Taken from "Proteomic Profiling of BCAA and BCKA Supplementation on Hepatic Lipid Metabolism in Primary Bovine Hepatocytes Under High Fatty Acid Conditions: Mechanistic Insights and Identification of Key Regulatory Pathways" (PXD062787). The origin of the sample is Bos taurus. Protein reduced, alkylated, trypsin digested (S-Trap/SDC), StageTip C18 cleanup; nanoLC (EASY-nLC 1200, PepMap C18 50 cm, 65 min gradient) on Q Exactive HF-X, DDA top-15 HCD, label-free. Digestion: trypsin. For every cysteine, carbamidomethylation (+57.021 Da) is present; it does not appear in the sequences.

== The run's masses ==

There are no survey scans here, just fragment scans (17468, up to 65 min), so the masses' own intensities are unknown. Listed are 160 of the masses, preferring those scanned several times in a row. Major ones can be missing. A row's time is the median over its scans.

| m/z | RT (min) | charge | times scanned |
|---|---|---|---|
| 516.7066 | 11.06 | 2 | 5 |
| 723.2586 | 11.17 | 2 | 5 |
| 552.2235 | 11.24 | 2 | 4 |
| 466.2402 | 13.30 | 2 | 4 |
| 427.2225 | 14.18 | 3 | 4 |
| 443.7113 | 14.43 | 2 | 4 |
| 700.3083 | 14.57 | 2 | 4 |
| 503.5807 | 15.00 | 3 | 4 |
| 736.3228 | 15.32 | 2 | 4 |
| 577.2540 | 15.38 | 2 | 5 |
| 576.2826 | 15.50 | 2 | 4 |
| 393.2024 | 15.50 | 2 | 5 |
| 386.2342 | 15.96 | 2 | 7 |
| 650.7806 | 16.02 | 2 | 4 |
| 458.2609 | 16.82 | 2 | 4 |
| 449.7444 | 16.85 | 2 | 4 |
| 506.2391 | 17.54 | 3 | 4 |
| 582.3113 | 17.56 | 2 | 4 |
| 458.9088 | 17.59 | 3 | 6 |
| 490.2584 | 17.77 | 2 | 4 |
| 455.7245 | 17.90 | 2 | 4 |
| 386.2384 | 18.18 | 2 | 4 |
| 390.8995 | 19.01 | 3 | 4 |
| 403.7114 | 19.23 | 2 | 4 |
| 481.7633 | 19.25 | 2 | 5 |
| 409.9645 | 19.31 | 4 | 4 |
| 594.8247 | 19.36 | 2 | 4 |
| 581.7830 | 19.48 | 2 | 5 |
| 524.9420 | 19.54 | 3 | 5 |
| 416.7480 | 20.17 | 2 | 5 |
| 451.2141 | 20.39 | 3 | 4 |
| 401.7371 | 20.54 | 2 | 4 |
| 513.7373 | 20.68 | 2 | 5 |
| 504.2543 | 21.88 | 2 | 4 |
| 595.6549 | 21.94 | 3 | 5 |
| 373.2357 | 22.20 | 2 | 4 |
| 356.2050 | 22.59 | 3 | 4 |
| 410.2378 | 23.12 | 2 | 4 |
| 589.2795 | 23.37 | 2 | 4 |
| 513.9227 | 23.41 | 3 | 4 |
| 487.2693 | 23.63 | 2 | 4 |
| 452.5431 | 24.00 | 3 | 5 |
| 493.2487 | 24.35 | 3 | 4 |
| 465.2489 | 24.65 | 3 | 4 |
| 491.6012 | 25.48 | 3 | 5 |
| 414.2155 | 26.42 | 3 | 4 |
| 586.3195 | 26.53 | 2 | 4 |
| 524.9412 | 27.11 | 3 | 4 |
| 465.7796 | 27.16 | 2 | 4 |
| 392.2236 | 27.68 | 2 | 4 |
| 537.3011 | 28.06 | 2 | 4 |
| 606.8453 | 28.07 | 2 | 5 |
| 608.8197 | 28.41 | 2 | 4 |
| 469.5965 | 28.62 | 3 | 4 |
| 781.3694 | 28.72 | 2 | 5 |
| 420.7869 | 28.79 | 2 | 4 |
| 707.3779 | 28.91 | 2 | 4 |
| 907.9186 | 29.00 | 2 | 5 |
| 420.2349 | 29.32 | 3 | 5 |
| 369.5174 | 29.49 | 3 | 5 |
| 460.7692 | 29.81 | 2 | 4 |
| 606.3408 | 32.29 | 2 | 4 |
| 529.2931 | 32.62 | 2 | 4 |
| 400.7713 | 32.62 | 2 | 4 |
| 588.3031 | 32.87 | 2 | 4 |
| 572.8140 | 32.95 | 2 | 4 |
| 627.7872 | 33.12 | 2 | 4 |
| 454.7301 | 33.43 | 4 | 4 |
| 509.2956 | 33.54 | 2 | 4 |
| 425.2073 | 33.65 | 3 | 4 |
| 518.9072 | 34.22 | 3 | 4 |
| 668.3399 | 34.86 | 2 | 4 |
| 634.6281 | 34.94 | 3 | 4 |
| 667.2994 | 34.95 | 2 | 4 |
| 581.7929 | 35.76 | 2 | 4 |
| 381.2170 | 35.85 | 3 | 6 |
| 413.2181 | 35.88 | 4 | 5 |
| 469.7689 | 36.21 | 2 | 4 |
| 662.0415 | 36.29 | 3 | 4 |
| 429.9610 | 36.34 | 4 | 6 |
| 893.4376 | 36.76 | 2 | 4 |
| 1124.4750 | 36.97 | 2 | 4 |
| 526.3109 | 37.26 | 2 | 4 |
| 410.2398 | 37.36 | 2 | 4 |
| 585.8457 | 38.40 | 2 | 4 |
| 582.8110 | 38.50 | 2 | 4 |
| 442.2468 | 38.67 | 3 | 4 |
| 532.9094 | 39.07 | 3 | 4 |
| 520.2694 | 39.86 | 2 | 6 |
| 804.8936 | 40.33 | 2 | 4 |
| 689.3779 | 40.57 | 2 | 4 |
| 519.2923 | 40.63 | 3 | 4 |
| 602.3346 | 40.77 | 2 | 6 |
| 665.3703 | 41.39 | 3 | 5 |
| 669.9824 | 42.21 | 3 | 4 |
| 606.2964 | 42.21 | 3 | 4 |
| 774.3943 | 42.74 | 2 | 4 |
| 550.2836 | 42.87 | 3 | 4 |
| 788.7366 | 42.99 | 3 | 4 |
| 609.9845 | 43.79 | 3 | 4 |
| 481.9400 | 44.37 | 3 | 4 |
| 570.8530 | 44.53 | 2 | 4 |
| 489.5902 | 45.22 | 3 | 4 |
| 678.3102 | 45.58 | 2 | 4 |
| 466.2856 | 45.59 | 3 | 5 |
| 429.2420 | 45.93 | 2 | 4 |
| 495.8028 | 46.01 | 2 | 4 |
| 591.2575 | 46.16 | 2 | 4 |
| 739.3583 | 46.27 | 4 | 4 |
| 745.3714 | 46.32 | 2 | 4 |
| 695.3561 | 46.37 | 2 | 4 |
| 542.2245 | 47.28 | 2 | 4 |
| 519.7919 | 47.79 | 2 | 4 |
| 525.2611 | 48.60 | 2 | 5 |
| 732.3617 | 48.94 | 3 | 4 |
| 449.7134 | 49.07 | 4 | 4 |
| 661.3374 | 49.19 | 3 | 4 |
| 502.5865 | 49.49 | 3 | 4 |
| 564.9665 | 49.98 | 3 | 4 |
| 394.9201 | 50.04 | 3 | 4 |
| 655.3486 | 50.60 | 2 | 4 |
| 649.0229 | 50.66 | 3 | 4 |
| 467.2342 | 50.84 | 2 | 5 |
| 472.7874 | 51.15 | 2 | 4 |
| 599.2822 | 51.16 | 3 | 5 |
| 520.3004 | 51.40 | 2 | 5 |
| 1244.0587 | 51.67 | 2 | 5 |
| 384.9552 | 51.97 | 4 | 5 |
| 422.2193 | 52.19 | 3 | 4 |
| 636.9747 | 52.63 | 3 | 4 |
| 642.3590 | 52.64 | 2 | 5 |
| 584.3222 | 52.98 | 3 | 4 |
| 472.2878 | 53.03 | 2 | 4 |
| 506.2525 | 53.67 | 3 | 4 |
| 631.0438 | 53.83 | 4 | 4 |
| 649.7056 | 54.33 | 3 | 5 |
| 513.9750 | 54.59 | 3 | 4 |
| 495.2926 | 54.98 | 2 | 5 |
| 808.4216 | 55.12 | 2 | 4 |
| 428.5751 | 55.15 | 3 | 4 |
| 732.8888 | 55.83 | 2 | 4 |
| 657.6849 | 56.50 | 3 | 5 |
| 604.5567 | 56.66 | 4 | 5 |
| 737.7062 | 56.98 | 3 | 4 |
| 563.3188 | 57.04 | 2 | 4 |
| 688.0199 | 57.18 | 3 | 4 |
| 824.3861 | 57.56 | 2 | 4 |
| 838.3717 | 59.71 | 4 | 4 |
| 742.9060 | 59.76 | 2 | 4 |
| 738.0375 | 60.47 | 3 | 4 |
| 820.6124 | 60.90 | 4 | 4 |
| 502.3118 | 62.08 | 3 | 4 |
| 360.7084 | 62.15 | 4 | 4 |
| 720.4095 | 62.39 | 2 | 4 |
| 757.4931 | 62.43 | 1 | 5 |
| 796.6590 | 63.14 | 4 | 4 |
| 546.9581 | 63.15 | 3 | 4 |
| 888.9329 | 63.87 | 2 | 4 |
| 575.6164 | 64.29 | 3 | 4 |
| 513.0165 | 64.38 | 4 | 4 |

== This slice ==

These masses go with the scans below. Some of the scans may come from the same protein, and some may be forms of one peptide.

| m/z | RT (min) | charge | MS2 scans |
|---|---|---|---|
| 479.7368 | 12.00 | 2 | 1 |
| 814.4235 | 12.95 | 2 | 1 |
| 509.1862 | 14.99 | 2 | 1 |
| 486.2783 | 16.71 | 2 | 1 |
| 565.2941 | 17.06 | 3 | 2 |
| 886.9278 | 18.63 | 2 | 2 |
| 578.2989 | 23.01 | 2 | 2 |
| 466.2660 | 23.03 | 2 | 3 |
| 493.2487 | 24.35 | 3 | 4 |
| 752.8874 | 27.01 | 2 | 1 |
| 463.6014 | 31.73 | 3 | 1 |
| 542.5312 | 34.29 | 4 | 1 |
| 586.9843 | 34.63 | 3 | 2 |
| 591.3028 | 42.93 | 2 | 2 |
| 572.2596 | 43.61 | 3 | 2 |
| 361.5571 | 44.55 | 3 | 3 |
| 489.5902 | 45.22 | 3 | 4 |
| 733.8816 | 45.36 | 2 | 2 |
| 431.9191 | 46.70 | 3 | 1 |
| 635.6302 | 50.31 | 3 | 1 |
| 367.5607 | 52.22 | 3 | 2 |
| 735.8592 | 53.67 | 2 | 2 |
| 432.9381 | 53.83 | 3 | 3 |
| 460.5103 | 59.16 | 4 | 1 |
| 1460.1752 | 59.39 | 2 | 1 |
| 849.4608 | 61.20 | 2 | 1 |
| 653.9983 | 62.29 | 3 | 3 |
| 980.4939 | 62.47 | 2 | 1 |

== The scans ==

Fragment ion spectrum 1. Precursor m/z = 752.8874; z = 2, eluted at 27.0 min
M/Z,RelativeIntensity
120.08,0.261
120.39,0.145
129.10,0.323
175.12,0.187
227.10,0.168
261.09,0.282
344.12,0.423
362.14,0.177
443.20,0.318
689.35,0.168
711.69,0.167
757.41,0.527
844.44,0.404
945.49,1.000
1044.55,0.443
Top candidate: METVVTSPVEGTVR
Certainty: confident
From: Pyruvate carboxylase, mitochondrial (PC, Q29RK2)
What each peak is: y1 at 175.12; y7 at 757.41; y8 at 844.44; y9 at 945.49; y10 at 1044.55; b2 at 261.09; b3 at 362.14; b3-H2O at 344.12; b4-H2O at 443.20

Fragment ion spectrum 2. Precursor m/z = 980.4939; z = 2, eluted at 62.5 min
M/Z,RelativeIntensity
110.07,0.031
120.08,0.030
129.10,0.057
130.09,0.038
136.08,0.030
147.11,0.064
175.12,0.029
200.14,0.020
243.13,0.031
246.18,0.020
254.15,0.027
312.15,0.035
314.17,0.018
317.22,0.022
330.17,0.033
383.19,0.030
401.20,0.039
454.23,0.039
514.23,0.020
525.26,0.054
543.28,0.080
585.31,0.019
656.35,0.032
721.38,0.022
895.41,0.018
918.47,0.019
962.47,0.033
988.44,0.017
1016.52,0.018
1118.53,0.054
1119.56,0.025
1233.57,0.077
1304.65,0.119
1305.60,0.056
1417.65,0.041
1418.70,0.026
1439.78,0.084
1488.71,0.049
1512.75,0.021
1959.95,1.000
Top candidate: ASLEAAIADAEQRGEMAVK
Certainty: confident
From: Keratin, type II cytoskeletal 8 (KRT8, P05786) (or a close relative)
What each peak is: y1 at 147.11; y2 at 246.18; y3 at 317.22; y8 at 918.47; y11 at 1233.57; y12 at 1304.65; b4 at 401.20; b6 at 543.28; b15 at 1512.75; y1-H2O at 129.10; y1-NH3 at 130.09; b3-H2O at 254.15; b4-H2O at 383.19; b5-H2O at 454.23; b6-H2O at 525.26; int. LEA at 314.17

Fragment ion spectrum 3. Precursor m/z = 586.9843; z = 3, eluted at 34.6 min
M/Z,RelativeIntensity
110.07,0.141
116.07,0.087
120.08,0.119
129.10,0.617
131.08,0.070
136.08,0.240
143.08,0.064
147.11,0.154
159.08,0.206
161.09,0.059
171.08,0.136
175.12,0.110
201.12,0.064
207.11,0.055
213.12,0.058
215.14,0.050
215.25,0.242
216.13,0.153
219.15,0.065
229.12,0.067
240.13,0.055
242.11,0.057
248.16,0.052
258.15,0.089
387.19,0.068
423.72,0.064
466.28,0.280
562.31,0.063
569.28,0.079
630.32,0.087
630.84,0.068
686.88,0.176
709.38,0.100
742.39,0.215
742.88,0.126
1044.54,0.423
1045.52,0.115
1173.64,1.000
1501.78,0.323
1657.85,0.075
Top candidate: TGVELSKPTHFTVNTK
Certainty: confident
From: Filamin A (FLNA, F1N169)
What each peak is: y1 at 147.11; y2 at 248.16; y5 at 562.31; y6 at 709.38; y7++ at 423.72; y9 at 1044.54; y12++ at 686.88; y13 at 1501.78; b2 at 159.08; b3 at 258.15; b4 at 387.19; y1-H2O at 129.10; y2-NH3++ at 116.07; y13-H2O++ at 742.39; y13-NH3++ at 742.88; b3-H2O at 240.13; b6-H2O at 569.28; a2 at 131.08; int. LS at 201.12; int. SK at 216.13; int. VE at 229.12; imm H at 110.07; imm F at 120.08

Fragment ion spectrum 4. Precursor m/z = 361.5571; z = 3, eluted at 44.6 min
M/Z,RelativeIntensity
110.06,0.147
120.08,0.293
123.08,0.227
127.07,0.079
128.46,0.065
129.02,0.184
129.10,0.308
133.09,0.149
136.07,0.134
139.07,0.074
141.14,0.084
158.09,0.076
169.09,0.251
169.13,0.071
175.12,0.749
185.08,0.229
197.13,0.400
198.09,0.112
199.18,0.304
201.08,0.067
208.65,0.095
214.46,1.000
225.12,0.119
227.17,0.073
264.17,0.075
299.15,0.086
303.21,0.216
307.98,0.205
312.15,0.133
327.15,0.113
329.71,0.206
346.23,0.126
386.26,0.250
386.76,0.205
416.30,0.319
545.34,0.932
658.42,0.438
Top candidate: (-17.03)-QVTELLLRK
Certainty: unlikely
Not ruled out: PDVILKLER, unlikely; (-17.03)-QVTLELLRK, unlikely
From: Poly [ADP-ribose] polymerase (TNKS, E1B8R5), if the peptide is right
What each peak is (best match): y2 at 303.21; y3 at 416.30; y3++ at 208.65; y6++ at 386.26; b3 at 312.15; y1-H2O at 129.10

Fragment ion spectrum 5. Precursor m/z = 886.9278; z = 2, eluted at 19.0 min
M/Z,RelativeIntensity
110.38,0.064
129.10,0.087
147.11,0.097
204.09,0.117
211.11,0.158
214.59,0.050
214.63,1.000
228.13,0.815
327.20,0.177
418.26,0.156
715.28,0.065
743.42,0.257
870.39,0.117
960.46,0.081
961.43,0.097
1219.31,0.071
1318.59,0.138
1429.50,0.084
Top candidate: VQVQDNEGCPVEATVK
Certainty: probable
From: Filamin A (FLNA, F1N169)
What each peak is: y1 at 147.11; y4 at 418.26; y7 at 743.42; y9 at 960.46; y12 at 1318.59; b2 at 228.13; b3 at 327.20; b8 at 870.39; y1-H2O at 129.10; b2-NH3 at 211.11

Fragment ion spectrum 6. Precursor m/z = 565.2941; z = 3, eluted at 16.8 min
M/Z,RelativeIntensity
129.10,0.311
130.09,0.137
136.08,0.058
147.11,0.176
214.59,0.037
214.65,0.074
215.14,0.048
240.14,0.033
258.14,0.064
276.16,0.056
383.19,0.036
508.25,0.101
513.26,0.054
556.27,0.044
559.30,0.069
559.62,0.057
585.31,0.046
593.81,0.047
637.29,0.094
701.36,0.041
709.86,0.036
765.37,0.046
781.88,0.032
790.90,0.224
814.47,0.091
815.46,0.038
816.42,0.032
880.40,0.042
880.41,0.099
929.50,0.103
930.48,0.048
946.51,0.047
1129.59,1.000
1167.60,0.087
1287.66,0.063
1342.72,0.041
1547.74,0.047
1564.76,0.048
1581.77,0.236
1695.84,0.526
Top candidate: DALTAEKSKIETEMK
Certainty: likely
Not ruled out: DALTAEKSKIETMEK, unlikely
From: Calcyclin-binding protein (CACYBP, Q3T168), if the peptide is right
What each peak is (best match): y1 at 147.11; y4 at 508.25; y5 at 637.29; b8 at 816.42; b11++ at 593.81; b12 at 1287.66; b14 at 1547.74; y1-H2O at 129.10; y1-NH3 at 130.09; b4-H2O at 383.19; b11-NH3++ at 585.31; b14-H2O++ at 765.37; precursor-H2O+++ at 559.30; precursor-NH3+++ at 559.62

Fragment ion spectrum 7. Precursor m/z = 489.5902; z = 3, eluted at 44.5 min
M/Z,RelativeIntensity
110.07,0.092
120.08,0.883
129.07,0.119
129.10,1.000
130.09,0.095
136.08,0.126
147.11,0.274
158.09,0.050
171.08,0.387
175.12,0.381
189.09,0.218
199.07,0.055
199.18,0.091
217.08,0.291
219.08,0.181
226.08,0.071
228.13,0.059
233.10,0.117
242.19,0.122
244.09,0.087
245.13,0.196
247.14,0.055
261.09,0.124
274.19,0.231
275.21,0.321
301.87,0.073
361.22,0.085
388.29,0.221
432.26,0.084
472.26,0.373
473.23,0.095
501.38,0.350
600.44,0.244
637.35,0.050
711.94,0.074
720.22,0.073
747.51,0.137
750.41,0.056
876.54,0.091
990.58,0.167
Top candidate: TDMENEFVIIKK
Certainty: confident
From: Keratin, type II cytoskeletal 8 (KRT8, P05786) (or a close relative)
What each peak is: y1 at 147.11; y2 at 275.21; y3 at 388.29; y4 at 501.38; y5 at 600.44; y6 at 747.51; y7 at 876.54; b2 at 217.08; y1-H2O at 129.10; y1-NH3 at 130.09; b2-H2O at 199.07; a2 at 189.09; int. EN-H2O at 226.08; int. ME-CO at 233.10; int. IK at 242.19; int. EN at 244.09; int. FV at 247.14; int. ME at 261.09; imm F at 120.08

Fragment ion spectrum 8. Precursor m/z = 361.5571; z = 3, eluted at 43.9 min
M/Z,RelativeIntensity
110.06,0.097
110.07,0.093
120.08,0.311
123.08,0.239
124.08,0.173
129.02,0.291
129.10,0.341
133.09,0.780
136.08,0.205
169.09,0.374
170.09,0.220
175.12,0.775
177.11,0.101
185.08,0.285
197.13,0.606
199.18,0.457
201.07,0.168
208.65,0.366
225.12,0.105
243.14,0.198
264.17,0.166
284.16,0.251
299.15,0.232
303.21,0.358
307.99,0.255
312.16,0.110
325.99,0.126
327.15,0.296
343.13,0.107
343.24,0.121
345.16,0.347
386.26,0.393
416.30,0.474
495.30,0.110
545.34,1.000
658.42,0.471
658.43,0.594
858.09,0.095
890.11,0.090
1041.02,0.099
Top candidate: (-17.03)-QVTELLLRK
Certainty: possible
Not ruled out: PDVILKLER, unlikely
From: Poly [ADP-ribose] polymerase (TNKS, E1B8R5), if the peptide is right
What each peak is (best match): y2 at 303.21; y3 at 416.30; y3++ at 208.65; y6++ at 386.26; b3 at 312.16; y1-H2O at 129.10; a3 at 284.16

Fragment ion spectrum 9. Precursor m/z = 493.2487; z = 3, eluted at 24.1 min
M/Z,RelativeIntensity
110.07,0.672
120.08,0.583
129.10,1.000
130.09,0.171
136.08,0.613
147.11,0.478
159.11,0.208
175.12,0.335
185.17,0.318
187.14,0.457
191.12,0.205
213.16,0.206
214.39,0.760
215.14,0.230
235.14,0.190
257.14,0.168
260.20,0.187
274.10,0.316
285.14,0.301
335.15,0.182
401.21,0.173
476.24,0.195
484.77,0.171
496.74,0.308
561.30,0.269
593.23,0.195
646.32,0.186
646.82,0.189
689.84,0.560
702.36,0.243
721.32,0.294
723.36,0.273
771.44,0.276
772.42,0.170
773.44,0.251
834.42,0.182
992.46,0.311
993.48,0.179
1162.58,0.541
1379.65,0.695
Top candidate: VSEGLSALKEECR
Certainty: confident
From: Niban apoptosis regulator 1 (NIBAN1, F1N2F1)
What each peak is: y1 at 175.12; y2 at 335.15; y4 at 593.23; y5 at 721.32; y6 at 834.42; y8++ at 496.74; y10 at 1162.58; y11++ at 646.32; y12++ at 689.84; a2 at 159.11; int. SEG at 274.10

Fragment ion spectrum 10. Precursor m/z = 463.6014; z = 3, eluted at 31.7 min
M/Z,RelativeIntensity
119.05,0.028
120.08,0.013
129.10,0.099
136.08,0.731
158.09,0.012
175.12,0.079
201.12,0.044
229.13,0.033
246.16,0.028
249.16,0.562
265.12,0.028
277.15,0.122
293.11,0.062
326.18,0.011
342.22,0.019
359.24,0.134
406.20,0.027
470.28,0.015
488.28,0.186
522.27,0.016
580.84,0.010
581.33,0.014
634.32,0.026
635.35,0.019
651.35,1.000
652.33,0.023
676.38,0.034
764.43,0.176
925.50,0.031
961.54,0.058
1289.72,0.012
Top candidate: VKAEPTKIEAFR
Certainty: probable
From: Phosphoglycerate kinase 1 (PGK1, Q3T0P6)
What each peak is: y1 at 175.12; y4 at 522.27; y5 at 635.35; y8 at 961.54; y11 at 1289.72; y1-NH3 at 158.09; imm F at 120.08
Further peaks fit a co-eluting peptide: YLYEIAR [z=2] - y2 at 246.16; b2 at 277.15; y3 at 359.24; y4 at 488.28; y5 at 651.35; y6 at 764.43

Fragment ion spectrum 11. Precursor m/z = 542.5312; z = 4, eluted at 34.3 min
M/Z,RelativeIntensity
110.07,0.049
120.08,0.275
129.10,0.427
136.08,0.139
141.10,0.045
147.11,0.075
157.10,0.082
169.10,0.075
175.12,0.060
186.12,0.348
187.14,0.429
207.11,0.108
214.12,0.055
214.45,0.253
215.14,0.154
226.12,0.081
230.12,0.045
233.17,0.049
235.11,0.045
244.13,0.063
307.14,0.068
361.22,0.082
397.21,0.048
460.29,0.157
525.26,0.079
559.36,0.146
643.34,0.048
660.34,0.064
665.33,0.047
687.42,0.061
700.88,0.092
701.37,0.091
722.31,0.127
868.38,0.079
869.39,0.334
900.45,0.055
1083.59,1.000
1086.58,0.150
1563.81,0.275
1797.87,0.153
Top candidate: NVGVSFYADKPEVTQEQKK
Certainty: probable
From: Alpha-1-acid glycoprotein (ORM1, Q3SZR3)
What each peak is: y1 at 147.11; y9 at 1086.58; y13 at 1563.81; b2 at 214.12; y1-H2O at 129.10; y5-NH3 at 643.34; a2 at 186.12; int. GVS-H2O at 226.12; int. GVS at 244.13; imm F at 120.08; imm Y at 136.08

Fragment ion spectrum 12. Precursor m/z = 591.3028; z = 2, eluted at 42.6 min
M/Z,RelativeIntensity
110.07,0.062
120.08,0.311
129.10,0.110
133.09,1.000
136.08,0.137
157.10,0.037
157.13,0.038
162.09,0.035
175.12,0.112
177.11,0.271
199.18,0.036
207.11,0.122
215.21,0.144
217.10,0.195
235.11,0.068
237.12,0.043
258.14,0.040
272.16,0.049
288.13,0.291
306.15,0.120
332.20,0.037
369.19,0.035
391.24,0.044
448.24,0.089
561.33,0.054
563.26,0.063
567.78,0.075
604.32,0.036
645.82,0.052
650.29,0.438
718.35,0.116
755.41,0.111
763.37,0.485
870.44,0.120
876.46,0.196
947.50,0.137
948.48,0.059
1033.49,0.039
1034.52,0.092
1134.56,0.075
Top candidate: FSALLSDCIR
Certainty: confident
From: Niban apoptosis regulator 1 (NIBAN1, F1N2F1)
What each peak is: y1 at 175.12; y3 at 448.24; y4 at 563.26; y5 at 650.29; y6 at 763.37; y7 at 876.46; y8 at 947.50; y9 at 1034.52; b2 at 235.11; b3 at 306.15; b2-H2O at 217.10; b3-H2O at 288.13; a2 at 207.11; int. SAL at 272.16; imm F at 120.08

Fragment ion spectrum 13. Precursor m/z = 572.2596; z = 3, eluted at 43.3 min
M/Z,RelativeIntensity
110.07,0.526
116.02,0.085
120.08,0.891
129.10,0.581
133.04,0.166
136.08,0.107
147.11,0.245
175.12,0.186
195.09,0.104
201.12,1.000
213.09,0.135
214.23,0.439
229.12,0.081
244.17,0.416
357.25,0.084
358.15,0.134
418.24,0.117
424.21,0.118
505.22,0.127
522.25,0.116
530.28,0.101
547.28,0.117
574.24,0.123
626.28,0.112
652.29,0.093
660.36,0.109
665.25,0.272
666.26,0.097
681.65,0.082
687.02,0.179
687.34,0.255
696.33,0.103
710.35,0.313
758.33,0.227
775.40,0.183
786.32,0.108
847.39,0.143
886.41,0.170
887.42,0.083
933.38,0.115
Top candidate: HGYFCFQDAADQKK
Certainty: confident
From: Niban apoptosis regulator 1 (NIBAN1, F1N2F1)
What each peak is: y1 at 147.11; y6 at 660.36; y7 at 775.40; b2 at 195.09; b3 at 358.15; b4 at 505.22; b5 at 665.25; y1-H2O at 129.10; imm H at 110.07; imm F at 120.08; imm C(cam) at 133.04; imm Y at 136.08

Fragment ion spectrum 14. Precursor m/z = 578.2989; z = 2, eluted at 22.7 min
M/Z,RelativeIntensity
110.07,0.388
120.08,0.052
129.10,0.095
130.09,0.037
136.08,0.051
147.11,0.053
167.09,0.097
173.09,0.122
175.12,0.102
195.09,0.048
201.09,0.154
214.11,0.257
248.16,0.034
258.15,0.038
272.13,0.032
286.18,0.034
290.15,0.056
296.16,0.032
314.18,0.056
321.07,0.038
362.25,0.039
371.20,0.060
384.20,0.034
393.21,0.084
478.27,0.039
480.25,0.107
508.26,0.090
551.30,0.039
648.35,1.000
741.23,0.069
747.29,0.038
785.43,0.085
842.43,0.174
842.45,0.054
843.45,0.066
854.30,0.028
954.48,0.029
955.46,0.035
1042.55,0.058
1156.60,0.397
Top candidate: (+42.01)-ASLGHPATFGR
Certainty: confident
From: N(G),N(G)-dimethylarginine dimethylaminohydrolase 1 (DDAH1, P56965)
What each peak is: y1 at 175.12; y4 at 480.25; y5 at 551.30; y6 at 648.35; y7++ at 393.21; y8 at 842.43; y10 at 1042.55; b2 at 201.09; b3 at 314.18; y7-H2O++ at 384.20; b3-H2O at 296.16; a2 at 173.09; int. GH-CO at 167.09; int. GH at 195.09; int. SLG at 258.15; imm H at 110.07; imm F at 120.08

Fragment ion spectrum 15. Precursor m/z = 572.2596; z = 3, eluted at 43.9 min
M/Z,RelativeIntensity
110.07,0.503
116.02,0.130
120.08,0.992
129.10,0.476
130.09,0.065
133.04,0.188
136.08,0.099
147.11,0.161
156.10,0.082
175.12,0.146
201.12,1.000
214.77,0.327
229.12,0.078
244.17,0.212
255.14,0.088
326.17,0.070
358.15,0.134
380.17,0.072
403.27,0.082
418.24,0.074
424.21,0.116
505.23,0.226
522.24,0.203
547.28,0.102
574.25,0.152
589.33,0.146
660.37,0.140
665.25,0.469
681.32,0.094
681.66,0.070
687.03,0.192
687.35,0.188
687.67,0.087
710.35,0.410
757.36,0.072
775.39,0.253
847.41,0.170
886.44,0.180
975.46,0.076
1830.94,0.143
The same precursor as scan 13. The peaks in common include scan 13's b3, b4, b5, y1, y6 and y7.
Top candidate: HGYFCFQDAADQKK
Certainty: confident
From: Niban apoptosis regulator 1 (NIBAN1, F1N2F1)
What each peak is: y1 at 147.11; y3 at 403.27; y5 at 589.33; y6 at 660.37; y7 at 775.39; b3 at 358.15; b4 at 505.23; b5 at 665.25; y1-H2O at 129.10; y1-NH3 at 130.09; y8-NH3 at 886.44; imm H at 110.07; imm F at 120.08; imm C(cam) at 133.04; imm Y at 136.08
Further peaks fit a co-eluting peptide: DINDNRPVFLQQHYEGSVR [z=4] - y1 at 175.12; b2 at 229.12; y4 at 418.24; y5 at 547.28; y6 at 710.35; y7 at 847.41; y8 at 975.46

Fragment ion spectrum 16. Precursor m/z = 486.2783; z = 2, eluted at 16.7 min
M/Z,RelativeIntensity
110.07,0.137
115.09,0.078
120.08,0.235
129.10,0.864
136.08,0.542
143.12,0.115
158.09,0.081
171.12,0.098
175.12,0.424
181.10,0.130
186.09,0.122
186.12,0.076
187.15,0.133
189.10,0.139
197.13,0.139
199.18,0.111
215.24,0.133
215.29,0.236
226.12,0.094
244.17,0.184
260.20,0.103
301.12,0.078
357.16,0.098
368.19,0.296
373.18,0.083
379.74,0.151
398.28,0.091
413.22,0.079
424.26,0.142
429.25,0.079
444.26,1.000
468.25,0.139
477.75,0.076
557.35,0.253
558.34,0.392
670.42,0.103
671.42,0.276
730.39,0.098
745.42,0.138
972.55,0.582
Top candidate: not identified

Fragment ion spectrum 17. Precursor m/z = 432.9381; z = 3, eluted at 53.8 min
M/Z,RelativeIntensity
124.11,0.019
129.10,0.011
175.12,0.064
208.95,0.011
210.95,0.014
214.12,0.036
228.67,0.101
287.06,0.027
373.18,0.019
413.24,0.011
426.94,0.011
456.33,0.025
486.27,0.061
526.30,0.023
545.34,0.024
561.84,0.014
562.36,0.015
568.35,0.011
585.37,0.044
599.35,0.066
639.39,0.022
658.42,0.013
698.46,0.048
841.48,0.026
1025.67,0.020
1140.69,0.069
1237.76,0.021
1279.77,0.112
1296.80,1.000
Top candidate: TRDLLPSLLLR
Certainty: probable
From: Vacuolar protein sorting 13 homolog B (VPS13B, A0A3Q1MEI1)
What each peak is: y1 at 175.12; y6 at 698.46; b3 at 373.18; b4 at 486.27; b5 at 599.35; b10++ at 561.84; precursor-H2O+++ at 426.94; precursor at 1296.80

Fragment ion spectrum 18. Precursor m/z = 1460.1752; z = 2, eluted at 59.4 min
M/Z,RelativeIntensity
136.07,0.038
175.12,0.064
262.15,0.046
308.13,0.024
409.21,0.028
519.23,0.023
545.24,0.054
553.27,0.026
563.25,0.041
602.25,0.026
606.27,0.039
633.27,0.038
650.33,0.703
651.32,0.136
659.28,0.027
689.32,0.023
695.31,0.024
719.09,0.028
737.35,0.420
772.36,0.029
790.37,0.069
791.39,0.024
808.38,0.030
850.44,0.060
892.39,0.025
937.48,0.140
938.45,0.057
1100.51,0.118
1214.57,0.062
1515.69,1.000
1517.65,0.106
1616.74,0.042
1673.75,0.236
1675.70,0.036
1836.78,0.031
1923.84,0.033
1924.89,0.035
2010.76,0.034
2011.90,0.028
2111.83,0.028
Top candidate: TTSGYAGGLTSSYGTPGFNYSLSPGSFSR
Certainty: probable
From: Keratin, type II cytoskeletal 8 (KRT8, P05786) (or a close relative)
What each peak is: y1 at 175.12; y2 at 262.15; y3 at 409.21; y5 at 553.27; y6 at 650.33; y7 at 737.35; y8 at 850.44; y9 at 937.48; y11 at 1214.57; y15 at 1616.74; b8 at 695.31; b9 at 808.38; b6-H2O at 563.25; b9-H2O at 790.37; imm Y at 136.07

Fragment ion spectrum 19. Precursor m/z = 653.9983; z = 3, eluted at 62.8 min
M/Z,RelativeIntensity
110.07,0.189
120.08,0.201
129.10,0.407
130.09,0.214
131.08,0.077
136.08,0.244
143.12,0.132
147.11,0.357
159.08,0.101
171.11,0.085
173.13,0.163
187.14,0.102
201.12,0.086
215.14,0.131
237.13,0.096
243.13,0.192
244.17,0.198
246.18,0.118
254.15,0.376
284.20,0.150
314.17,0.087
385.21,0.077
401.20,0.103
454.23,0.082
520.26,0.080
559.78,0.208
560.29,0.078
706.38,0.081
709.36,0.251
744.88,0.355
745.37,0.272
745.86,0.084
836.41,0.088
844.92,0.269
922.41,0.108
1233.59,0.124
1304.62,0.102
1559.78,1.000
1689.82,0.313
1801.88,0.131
The same neutral mass as scan 2, in a different charge state and at about the same time. Shared peaks include scan 2's b4, y1, y2, y11 and y12.
Top candidate: ASLEAAIADAEQRGEMAVK
Certainty: confident
From: Keratin, type II cytoskeletal 8 (KRT8, P05786) (or a close relative)
What each peak is: y1 at 147.11; y2 at 246.18; y10++ at 559.78; y11 at 1233.59; y12 at 1304.62; y13++ at 709.36; y14++ at 744.88; y15 at 1559.78; y16++ at 844.92; y17 at 1801.88; b2 at 159.08; b4 at 401.20; y1-H2O at 129.10; y1-NH3 at 130.09; y16-NH3++ at 836.41; b3-H2O at 254.15; b5-H2O at 454.23; a2 at 131.08; a3 at 244.17; int. AV-CO at 143.12; int. AV at 171.11; int. SL-CO at 173.13; int. SL at 201.12; int. LE-CO at 215.14; int. LE at 243.13; int. LEAA at 385.21

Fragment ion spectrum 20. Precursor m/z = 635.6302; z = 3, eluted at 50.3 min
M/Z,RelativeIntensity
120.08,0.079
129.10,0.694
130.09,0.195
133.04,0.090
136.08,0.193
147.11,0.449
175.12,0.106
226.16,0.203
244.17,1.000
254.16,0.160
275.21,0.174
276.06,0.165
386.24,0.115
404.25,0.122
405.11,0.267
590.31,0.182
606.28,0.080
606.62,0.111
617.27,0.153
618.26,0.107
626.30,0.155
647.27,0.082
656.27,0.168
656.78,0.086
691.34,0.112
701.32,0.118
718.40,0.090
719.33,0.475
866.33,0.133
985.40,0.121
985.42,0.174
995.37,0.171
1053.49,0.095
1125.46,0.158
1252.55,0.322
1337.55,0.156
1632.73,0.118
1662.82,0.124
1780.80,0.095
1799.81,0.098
Top candidate: no reliable match

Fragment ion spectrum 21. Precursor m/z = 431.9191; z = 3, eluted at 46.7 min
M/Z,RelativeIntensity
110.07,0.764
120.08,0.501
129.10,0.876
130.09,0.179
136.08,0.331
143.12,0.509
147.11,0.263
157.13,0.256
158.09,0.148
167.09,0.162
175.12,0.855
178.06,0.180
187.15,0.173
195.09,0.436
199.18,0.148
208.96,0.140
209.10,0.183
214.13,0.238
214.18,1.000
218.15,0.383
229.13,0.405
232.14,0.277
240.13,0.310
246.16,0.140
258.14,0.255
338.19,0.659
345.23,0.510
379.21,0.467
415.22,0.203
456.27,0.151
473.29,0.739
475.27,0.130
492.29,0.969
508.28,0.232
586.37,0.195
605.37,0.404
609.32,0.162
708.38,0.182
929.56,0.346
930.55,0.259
Top candidate: AVGHPFVIQLGR
Certainty: confident
From: Exportin-1 (XPO1, E1BE98)
What each peak is: y1 at 175.12; y2 at 232.14; y3 at 345.23; y4 at 473.29; y5 at 586.37; y8 at 929.56; b6 at 609.32; b7 at 708.38; b9++ at 475.27; y1-NH3 at 158.09; y4-NH3 at 456.27; a2 at 143.12; imm H at 110.07; imm F at 120.08

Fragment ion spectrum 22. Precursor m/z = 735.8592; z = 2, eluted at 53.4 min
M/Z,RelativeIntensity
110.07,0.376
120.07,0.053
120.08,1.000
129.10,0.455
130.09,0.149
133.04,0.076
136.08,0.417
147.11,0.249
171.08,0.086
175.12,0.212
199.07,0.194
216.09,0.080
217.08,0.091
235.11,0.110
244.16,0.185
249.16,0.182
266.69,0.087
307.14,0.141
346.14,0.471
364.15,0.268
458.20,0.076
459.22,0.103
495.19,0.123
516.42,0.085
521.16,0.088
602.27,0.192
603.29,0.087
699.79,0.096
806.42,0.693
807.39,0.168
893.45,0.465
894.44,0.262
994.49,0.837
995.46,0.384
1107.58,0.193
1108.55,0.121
Top candidate: ESFLTSPEELYR
Certainty: confident
From: Activator of 90 kDa heat shock protein ATPase homolog 1 (AHSA1, Q3T0G3)
What each peak is: y1 at 175.12; y6 at 806.42; y7 at 893.45; y8 at 994.49; y9 at 1107.58; b2 at 217.08; b3 at 364.15; b2-H2O at 199.07; b3-H2O at 346.14; b4-H2O at 459.22; imm F at 120.08; imm Y at 136.08

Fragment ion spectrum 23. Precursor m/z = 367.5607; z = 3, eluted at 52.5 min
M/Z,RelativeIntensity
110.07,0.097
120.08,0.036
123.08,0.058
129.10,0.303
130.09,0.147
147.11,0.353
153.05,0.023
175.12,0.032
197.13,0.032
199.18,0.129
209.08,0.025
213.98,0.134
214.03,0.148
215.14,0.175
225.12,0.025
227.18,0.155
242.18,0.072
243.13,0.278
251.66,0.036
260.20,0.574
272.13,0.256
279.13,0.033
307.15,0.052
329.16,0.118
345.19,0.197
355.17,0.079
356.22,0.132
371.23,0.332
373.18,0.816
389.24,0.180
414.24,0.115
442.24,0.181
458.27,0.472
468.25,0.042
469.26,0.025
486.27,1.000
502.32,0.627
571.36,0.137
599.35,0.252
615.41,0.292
Top candidate: IKDKNEILK
Certainty: likely
Not ruled out: IKDKNIELK, unlikely
From: Uveal autoantigen (Q9BG87), if the peptide is right
What each peak is (best match): y1 at 147.11; y2 at 260.20; y4 at 502.32; y4++ at 251.66; b2 at 242.18; b5 at 599.35; y1-H2O at 129.10; y1-NH3 at 130.09; b8-NH3++ at 469.26; a5 at 571.36; int. KDKN at 486.27

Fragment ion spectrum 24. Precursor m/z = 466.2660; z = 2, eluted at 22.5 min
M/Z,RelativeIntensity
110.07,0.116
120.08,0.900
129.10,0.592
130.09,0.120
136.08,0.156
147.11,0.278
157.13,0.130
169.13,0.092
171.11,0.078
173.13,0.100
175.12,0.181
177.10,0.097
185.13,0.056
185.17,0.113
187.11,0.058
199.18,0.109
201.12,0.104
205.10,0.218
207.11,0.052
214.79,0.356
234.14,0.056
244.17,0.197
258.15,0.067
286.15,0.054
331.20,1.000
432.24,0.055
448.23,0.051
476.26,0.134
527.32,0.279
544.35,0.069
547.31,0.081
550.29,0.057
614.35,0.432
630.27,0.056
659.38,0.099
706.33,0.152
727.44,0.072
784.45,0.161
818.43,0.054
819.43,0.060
Top candidate: FGISPVPSK
Certainty: confident
From: SAP domain-containing ribonucleoprotein (CIP29, Q2TBX1)
What each peak is: y1 at 147.11; y2 at 234.14; y3 at 331.20; y5 at 527.32; y6 at 614.35; y7 at 727.44; y8 at 784.45; b2 at 205.10; y1-H2O at 129.10; y1-NH3 at 130.09; a2 at 177.10; int. GI at 171.11; int. IS-CO at 173.13; int. IS at 201.12; int. GIS at 258.15; imm F at 120.08

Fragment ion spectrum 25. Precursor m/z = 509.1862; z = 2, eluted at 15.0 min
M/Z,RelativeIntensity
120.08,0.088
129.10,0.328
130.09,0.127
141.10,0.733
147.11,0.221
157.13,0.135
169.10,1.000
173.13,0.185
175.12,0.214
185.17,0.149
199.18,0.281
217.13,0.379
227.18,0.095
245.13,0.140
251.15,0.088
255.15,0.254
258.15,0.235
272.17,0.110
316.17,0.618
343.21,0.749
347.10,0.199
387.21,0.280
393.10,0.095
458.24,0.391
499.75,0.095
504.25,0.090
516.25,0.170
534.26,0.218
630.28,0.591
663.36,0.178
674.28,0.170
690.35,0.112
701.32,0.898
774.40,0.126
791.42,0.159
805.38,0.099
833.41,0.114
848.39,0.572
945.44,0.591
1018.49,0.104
Top candidate: unknown

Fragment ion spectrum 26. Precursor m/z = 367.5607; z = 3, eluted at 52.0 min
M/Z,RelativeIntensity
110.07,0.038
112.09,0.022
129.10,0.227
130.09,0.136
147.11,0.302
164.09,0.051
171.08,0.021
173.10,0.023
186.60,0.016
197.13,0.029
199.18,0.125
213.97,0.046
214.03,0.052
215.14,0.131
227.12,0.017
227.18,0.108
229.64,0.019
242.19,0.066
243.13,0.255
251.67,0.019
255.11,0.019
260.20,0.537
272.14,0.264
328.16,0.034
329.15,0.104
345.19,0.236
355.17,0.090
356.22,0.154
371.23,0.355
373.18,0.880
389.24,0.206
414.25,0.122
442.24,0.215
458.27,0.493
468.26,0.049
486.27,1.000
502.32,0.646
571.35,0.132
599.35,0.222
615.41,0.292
Top candidate: IKDKNEILK
Certainty: likely
Not ruled out: IKDKNIELK, unlikely
From: Uveal autoantigen (Q9BG87), if the peptide is right
What each peak is (best match): y1 at 147.11; y2 at 260.20; y4 at 502.32; y4++ at 251.67; b2 at 242.19; b5 at 599.35; y1-H2O at 129.10; y1-NH3 at 130.09; a5 at 571.35; int. EIL at 356.22; int. KDKN at 486.27

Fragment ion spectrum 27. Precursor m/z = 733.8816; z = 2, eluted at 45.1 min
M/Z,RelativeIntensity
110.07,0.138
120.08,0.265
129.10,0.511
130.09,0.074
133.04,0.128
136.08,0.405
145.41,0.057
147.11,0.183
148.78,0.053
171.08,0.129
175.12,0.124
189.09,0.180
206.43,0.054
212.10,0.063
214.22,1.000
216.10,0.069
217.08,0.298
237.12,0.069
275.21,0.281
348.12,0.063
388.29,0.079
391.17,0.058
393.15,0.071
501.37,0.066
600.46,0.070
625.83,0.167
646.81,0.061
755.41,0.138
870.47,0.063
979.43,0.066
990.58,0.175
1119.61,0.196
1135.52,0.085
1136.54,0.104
Same neutral mass as scan 7, at another charge. Recurring here: that scan's b2, y1, y2, y3 and y4.
Top candidate: TDMENEFVIIKK
Certainty: confident
From: Keratin, type II cytoskeletal 8 (KRT8, P05786) (or a close relative)
What each peak is: y1 at 147.11; y2 at 275.21; y3 at 388.29; y4 at 501.37; y8 at 990.58; y9 at 1119.61; y10++ at 625.83; b2 at 217.08; b3 at 348.12; y1-NH3 at 130.09; a2 at 189.09; imm F at 120.08

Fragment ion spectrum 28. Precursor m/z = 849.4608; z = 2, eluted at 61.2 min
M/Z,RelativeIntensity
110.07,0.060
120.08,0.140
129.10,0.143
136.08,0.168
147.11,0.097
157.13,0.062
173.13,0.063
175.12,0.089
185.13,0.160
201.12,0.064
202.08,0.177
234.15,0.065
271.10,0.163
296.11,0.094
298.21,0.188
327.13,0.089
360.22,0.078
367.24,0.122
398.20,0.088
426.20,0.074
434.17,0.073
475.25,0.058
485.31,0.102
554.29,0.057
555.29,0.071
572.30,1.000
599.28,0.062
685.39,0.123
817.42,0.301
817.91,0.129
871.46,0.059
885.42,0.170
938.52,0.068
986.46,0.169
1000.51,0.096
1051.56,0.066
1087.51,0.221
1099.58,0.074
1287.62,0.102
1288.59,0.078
Top candidate: LAILSLTTGGTASMFSK
Certainty: confident
From: Ribosyldihydronicotinamide dehydrogenase [quinone] (NQO2, Q3SZT2)
What each peak is: y1 at 147.11; y2 at 234.15; y5 at 599.28; y9 at 885.42; y10 at 986.46; y11 at 1087.51; y13 at 1287.62; b2 at 185.13; b3 at 298.21; y1-H2O at 129.10; a2 at 157.13; imm F at 120.08

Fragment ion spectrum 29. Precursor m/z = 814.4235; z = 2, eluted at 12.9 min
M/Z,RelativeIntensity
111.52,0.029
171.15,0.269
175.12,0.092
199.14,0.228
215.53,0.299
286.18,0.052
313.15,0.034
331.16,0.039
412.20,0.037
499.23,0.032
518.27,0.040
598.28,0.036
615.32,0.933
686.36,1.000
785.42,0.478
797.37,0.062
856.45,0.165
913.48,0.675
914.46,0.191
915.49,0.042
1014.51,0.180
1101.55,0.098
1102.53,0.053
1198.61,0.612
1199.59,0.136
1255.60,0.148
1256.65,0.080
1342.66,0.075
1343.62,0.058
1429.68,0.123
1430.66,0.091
Top candidate: VVSSGPSTGAVAPANSAR
Certainty: confident
From: PDZ and LIM domain 5 (PDLIM5, G3MY19)
What each peak is: y1 at 175.12; y5 at 518.27; y6 at 615.32; y7 at 686.36; y8 at 785.42; y9 at 856.45; y10 at 913.48; y11 at 1014.51; y12 at 1101.55; y13 at 1198.61; y15 at 1342.66; y16 at 1429.68; b2 at 199.14; b3 at 286.18; a2 at 171.15; int. VSSG at 331.16

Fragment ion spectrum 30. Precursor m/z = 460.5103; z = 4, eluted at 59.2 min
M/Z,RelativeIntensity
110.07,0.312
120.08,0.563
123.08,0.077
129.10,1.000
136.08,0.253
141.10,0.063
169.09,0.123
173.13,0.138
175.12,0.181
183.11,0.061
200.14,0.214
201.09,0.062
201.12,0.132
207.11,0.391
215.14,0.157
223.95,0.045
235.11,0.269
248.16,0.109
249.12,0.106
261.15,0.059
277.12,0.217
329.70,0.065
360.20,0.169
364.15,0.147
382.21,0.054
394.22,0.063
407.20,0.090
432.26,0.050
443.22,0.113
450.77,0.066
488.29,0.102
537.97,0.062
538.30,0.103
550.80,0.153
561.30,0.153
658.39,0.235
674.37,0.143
Top candidate: NINRLQAEIEGLKGQR
Certainty: confident
From: Keratin, type II cytoskeletal 8 (KRT8, P05786) (or a close relative)
What each peak is: y1 at 175.12; y3 at 360.20; y4 at 488.29; y6 at 658.39; y6++ at 329.70; y7++ at 394.22; y8++ at 450.77; y10++ at 550.80; y14+++ at 537.97; a2 at 200.14

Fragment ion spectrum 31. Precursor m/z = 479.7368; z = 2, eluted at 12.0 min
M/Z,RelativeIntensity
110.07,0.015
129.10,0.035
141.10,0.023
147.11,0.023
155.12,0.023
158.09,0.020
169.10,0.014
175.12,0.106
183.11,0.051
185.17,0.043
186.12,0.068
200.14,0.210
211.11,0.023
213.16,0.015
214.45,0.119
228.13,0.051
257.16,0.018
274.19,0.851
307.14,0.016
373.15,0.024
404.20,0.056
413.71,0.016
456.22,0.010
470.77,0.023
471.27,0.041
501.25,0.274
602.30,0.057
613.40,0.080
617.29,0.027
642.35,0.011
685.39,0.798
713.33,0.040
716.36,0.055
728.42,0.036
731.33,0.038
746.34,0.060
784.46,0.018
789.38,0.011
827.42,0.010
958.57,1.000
Top candidate: NLETPPCK
Certainty: confident
From: Adenylate kinase 2, mitochondrial (AK2, P08166)
What each peak is: y1 at 147.11; y2 at 307.14; y4 at 501.25; y5 at 602.30; y6 at 731.33; b2 at 228.13; y1-H2O at 129.10; y6-H2O at 713.33; y7-H2O++ at 413.71; b2-NH3 at 211.11; a2 at 200.14

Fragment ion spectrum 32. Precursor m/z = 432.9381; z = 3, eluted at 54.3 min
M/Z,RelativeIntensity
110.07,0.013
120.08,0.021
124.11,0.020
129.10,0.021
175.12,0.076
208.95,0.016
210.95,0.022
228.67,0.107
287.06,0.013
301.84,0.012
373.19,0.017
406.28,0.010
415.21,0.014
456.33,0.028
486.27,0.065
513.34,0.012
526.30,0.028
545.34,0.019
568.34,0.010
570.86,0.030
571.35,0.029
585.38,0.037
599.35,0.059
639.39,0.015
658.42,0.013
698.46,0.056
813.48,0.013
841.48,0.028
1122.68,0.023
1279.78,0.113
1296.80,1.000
Same precursor as scan 17. Shared peaks include scan 17's b3, b4, b5, y1 and y6.
Top candidate: TRDLLPSLLLR
Certainty: probable
From: Vacuolar protein sorting 13 homolog B (VPS13B, A0A3Q1MEI1)
What each peak is: y1 at 175.12; y6 at 698.46; y7++ at 406.28; b3 at 373.19; b4 at 486.27; b5 at 599.35; b10 at 1122.68; precursor at 1296.80

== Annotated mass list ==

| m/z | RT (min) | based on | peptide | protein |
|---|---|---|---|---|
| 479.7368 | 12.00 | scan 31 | NLETPPCK | AK2 |
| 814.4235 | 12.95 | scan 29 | VVSSGPSTGAVAPANSAR | PDLIM5 |
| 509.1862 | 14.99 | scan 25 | not assigned | - |
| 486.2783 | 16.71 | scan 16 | not assigned | - |
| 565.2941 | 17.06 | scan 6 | DALTAEKSKIETEMK (uncertain) | CACYBP, if the peptide is right |
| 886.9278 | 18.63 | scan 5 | VQVQDNEGCPVEATVK | FLNA |
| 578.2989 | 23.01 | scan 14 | (+42.01)-ASLGHPATFGR | DDAH1 |
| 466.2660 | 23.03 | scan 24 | FGISPVPSK | CIP29 |
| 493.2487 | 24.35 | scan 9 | VSEGLSALKEECR | NIBAN1 |
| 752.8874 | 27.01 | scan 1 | METVVTSPVEGTVR | PC |
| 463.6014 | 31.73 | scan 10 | VKAEPTKIEAFR | PGK1 |
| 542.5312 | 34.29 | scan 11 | NVGVSFYADKPEVTQEQKK | ORM1 |
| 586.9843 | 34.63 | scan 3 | TGVELSKPTHFTVNTK | FLNA |
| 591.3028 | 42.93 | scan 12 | FSALLSDCIR | NIBAN1 |
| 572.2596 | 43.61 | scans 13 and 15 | HGYFCFQDAADQKK | NIBAN1 |
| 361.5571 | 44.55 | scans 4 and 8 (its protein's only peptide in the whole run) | (-17.03)-QVTELLLRK (only a guess) | TNKS, if the peptide is right (rests on one peptide) |
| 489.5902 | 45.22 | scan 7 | TDMENEFVIIKK | KRT8 (or a close relative) |
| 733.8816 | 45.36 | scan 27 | TDMENEFVIIKK | KRT8 (or a close relative) |
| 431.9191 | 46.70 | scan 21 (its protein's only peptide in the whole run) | AVGHPFVIQLGR | XPO1 (rests on one peptide) |
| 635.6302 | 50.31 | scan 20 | not assigned | - |
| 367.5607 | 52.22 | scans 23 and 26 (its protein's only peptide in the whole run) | IKDKNEILK (uncertain) | Uveal autoantigen (Q9BG87), if the peptide is right (rests on one peptide) |
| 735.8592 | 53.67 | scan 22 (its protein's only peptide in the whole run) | ESFLTSPEELYR | AHSA1 (rests on one peptide) |
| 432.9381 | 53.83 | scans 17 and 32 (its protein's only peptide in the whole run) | TRDLLPSLLLR | VPS13B (rests on one peptide) |
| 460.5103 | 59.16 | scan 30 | NINRLQAEIEGLKGQR | KRT8 (or a close relative) |
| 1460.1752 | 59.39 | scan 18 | TTSGYAGGLTSSYGTPGFNYSLSPGSFSR | KRT8 (or a close relative) |
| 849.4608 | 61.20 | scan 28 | LAILSLTTGGTASMFSK | NQO2 |
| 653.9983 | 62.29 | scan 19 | ASLEAAIADAEQRGEMAVK | KRT8 (or a close relative) |
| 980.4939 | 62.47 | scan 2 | ASLEAAIADAEQRGEMAVK | KRT8 (or a close relative) |

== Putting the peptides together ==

- Scans 2, 7, 18, 19, 27 and 30: 4 peptides of Keratin, type II cytoskeletal 8 (KRT8, P05786). These scans cover residues 194-205, 320-354 and 422-450 of its 478 residues.
- Scans 3 and 5: 2 peptides of Filamin A (FLNA, F1N169). These scans cover residues 709-724 and 885-900 of its 2647 residues.
- Scans 9, 12, 13 and 15: 3 peptides of Niban apoptosis regulator 1 (NIBAN1, F1N2F1). These scans cover residues 278-301 and 392-404 of its 1038 residues.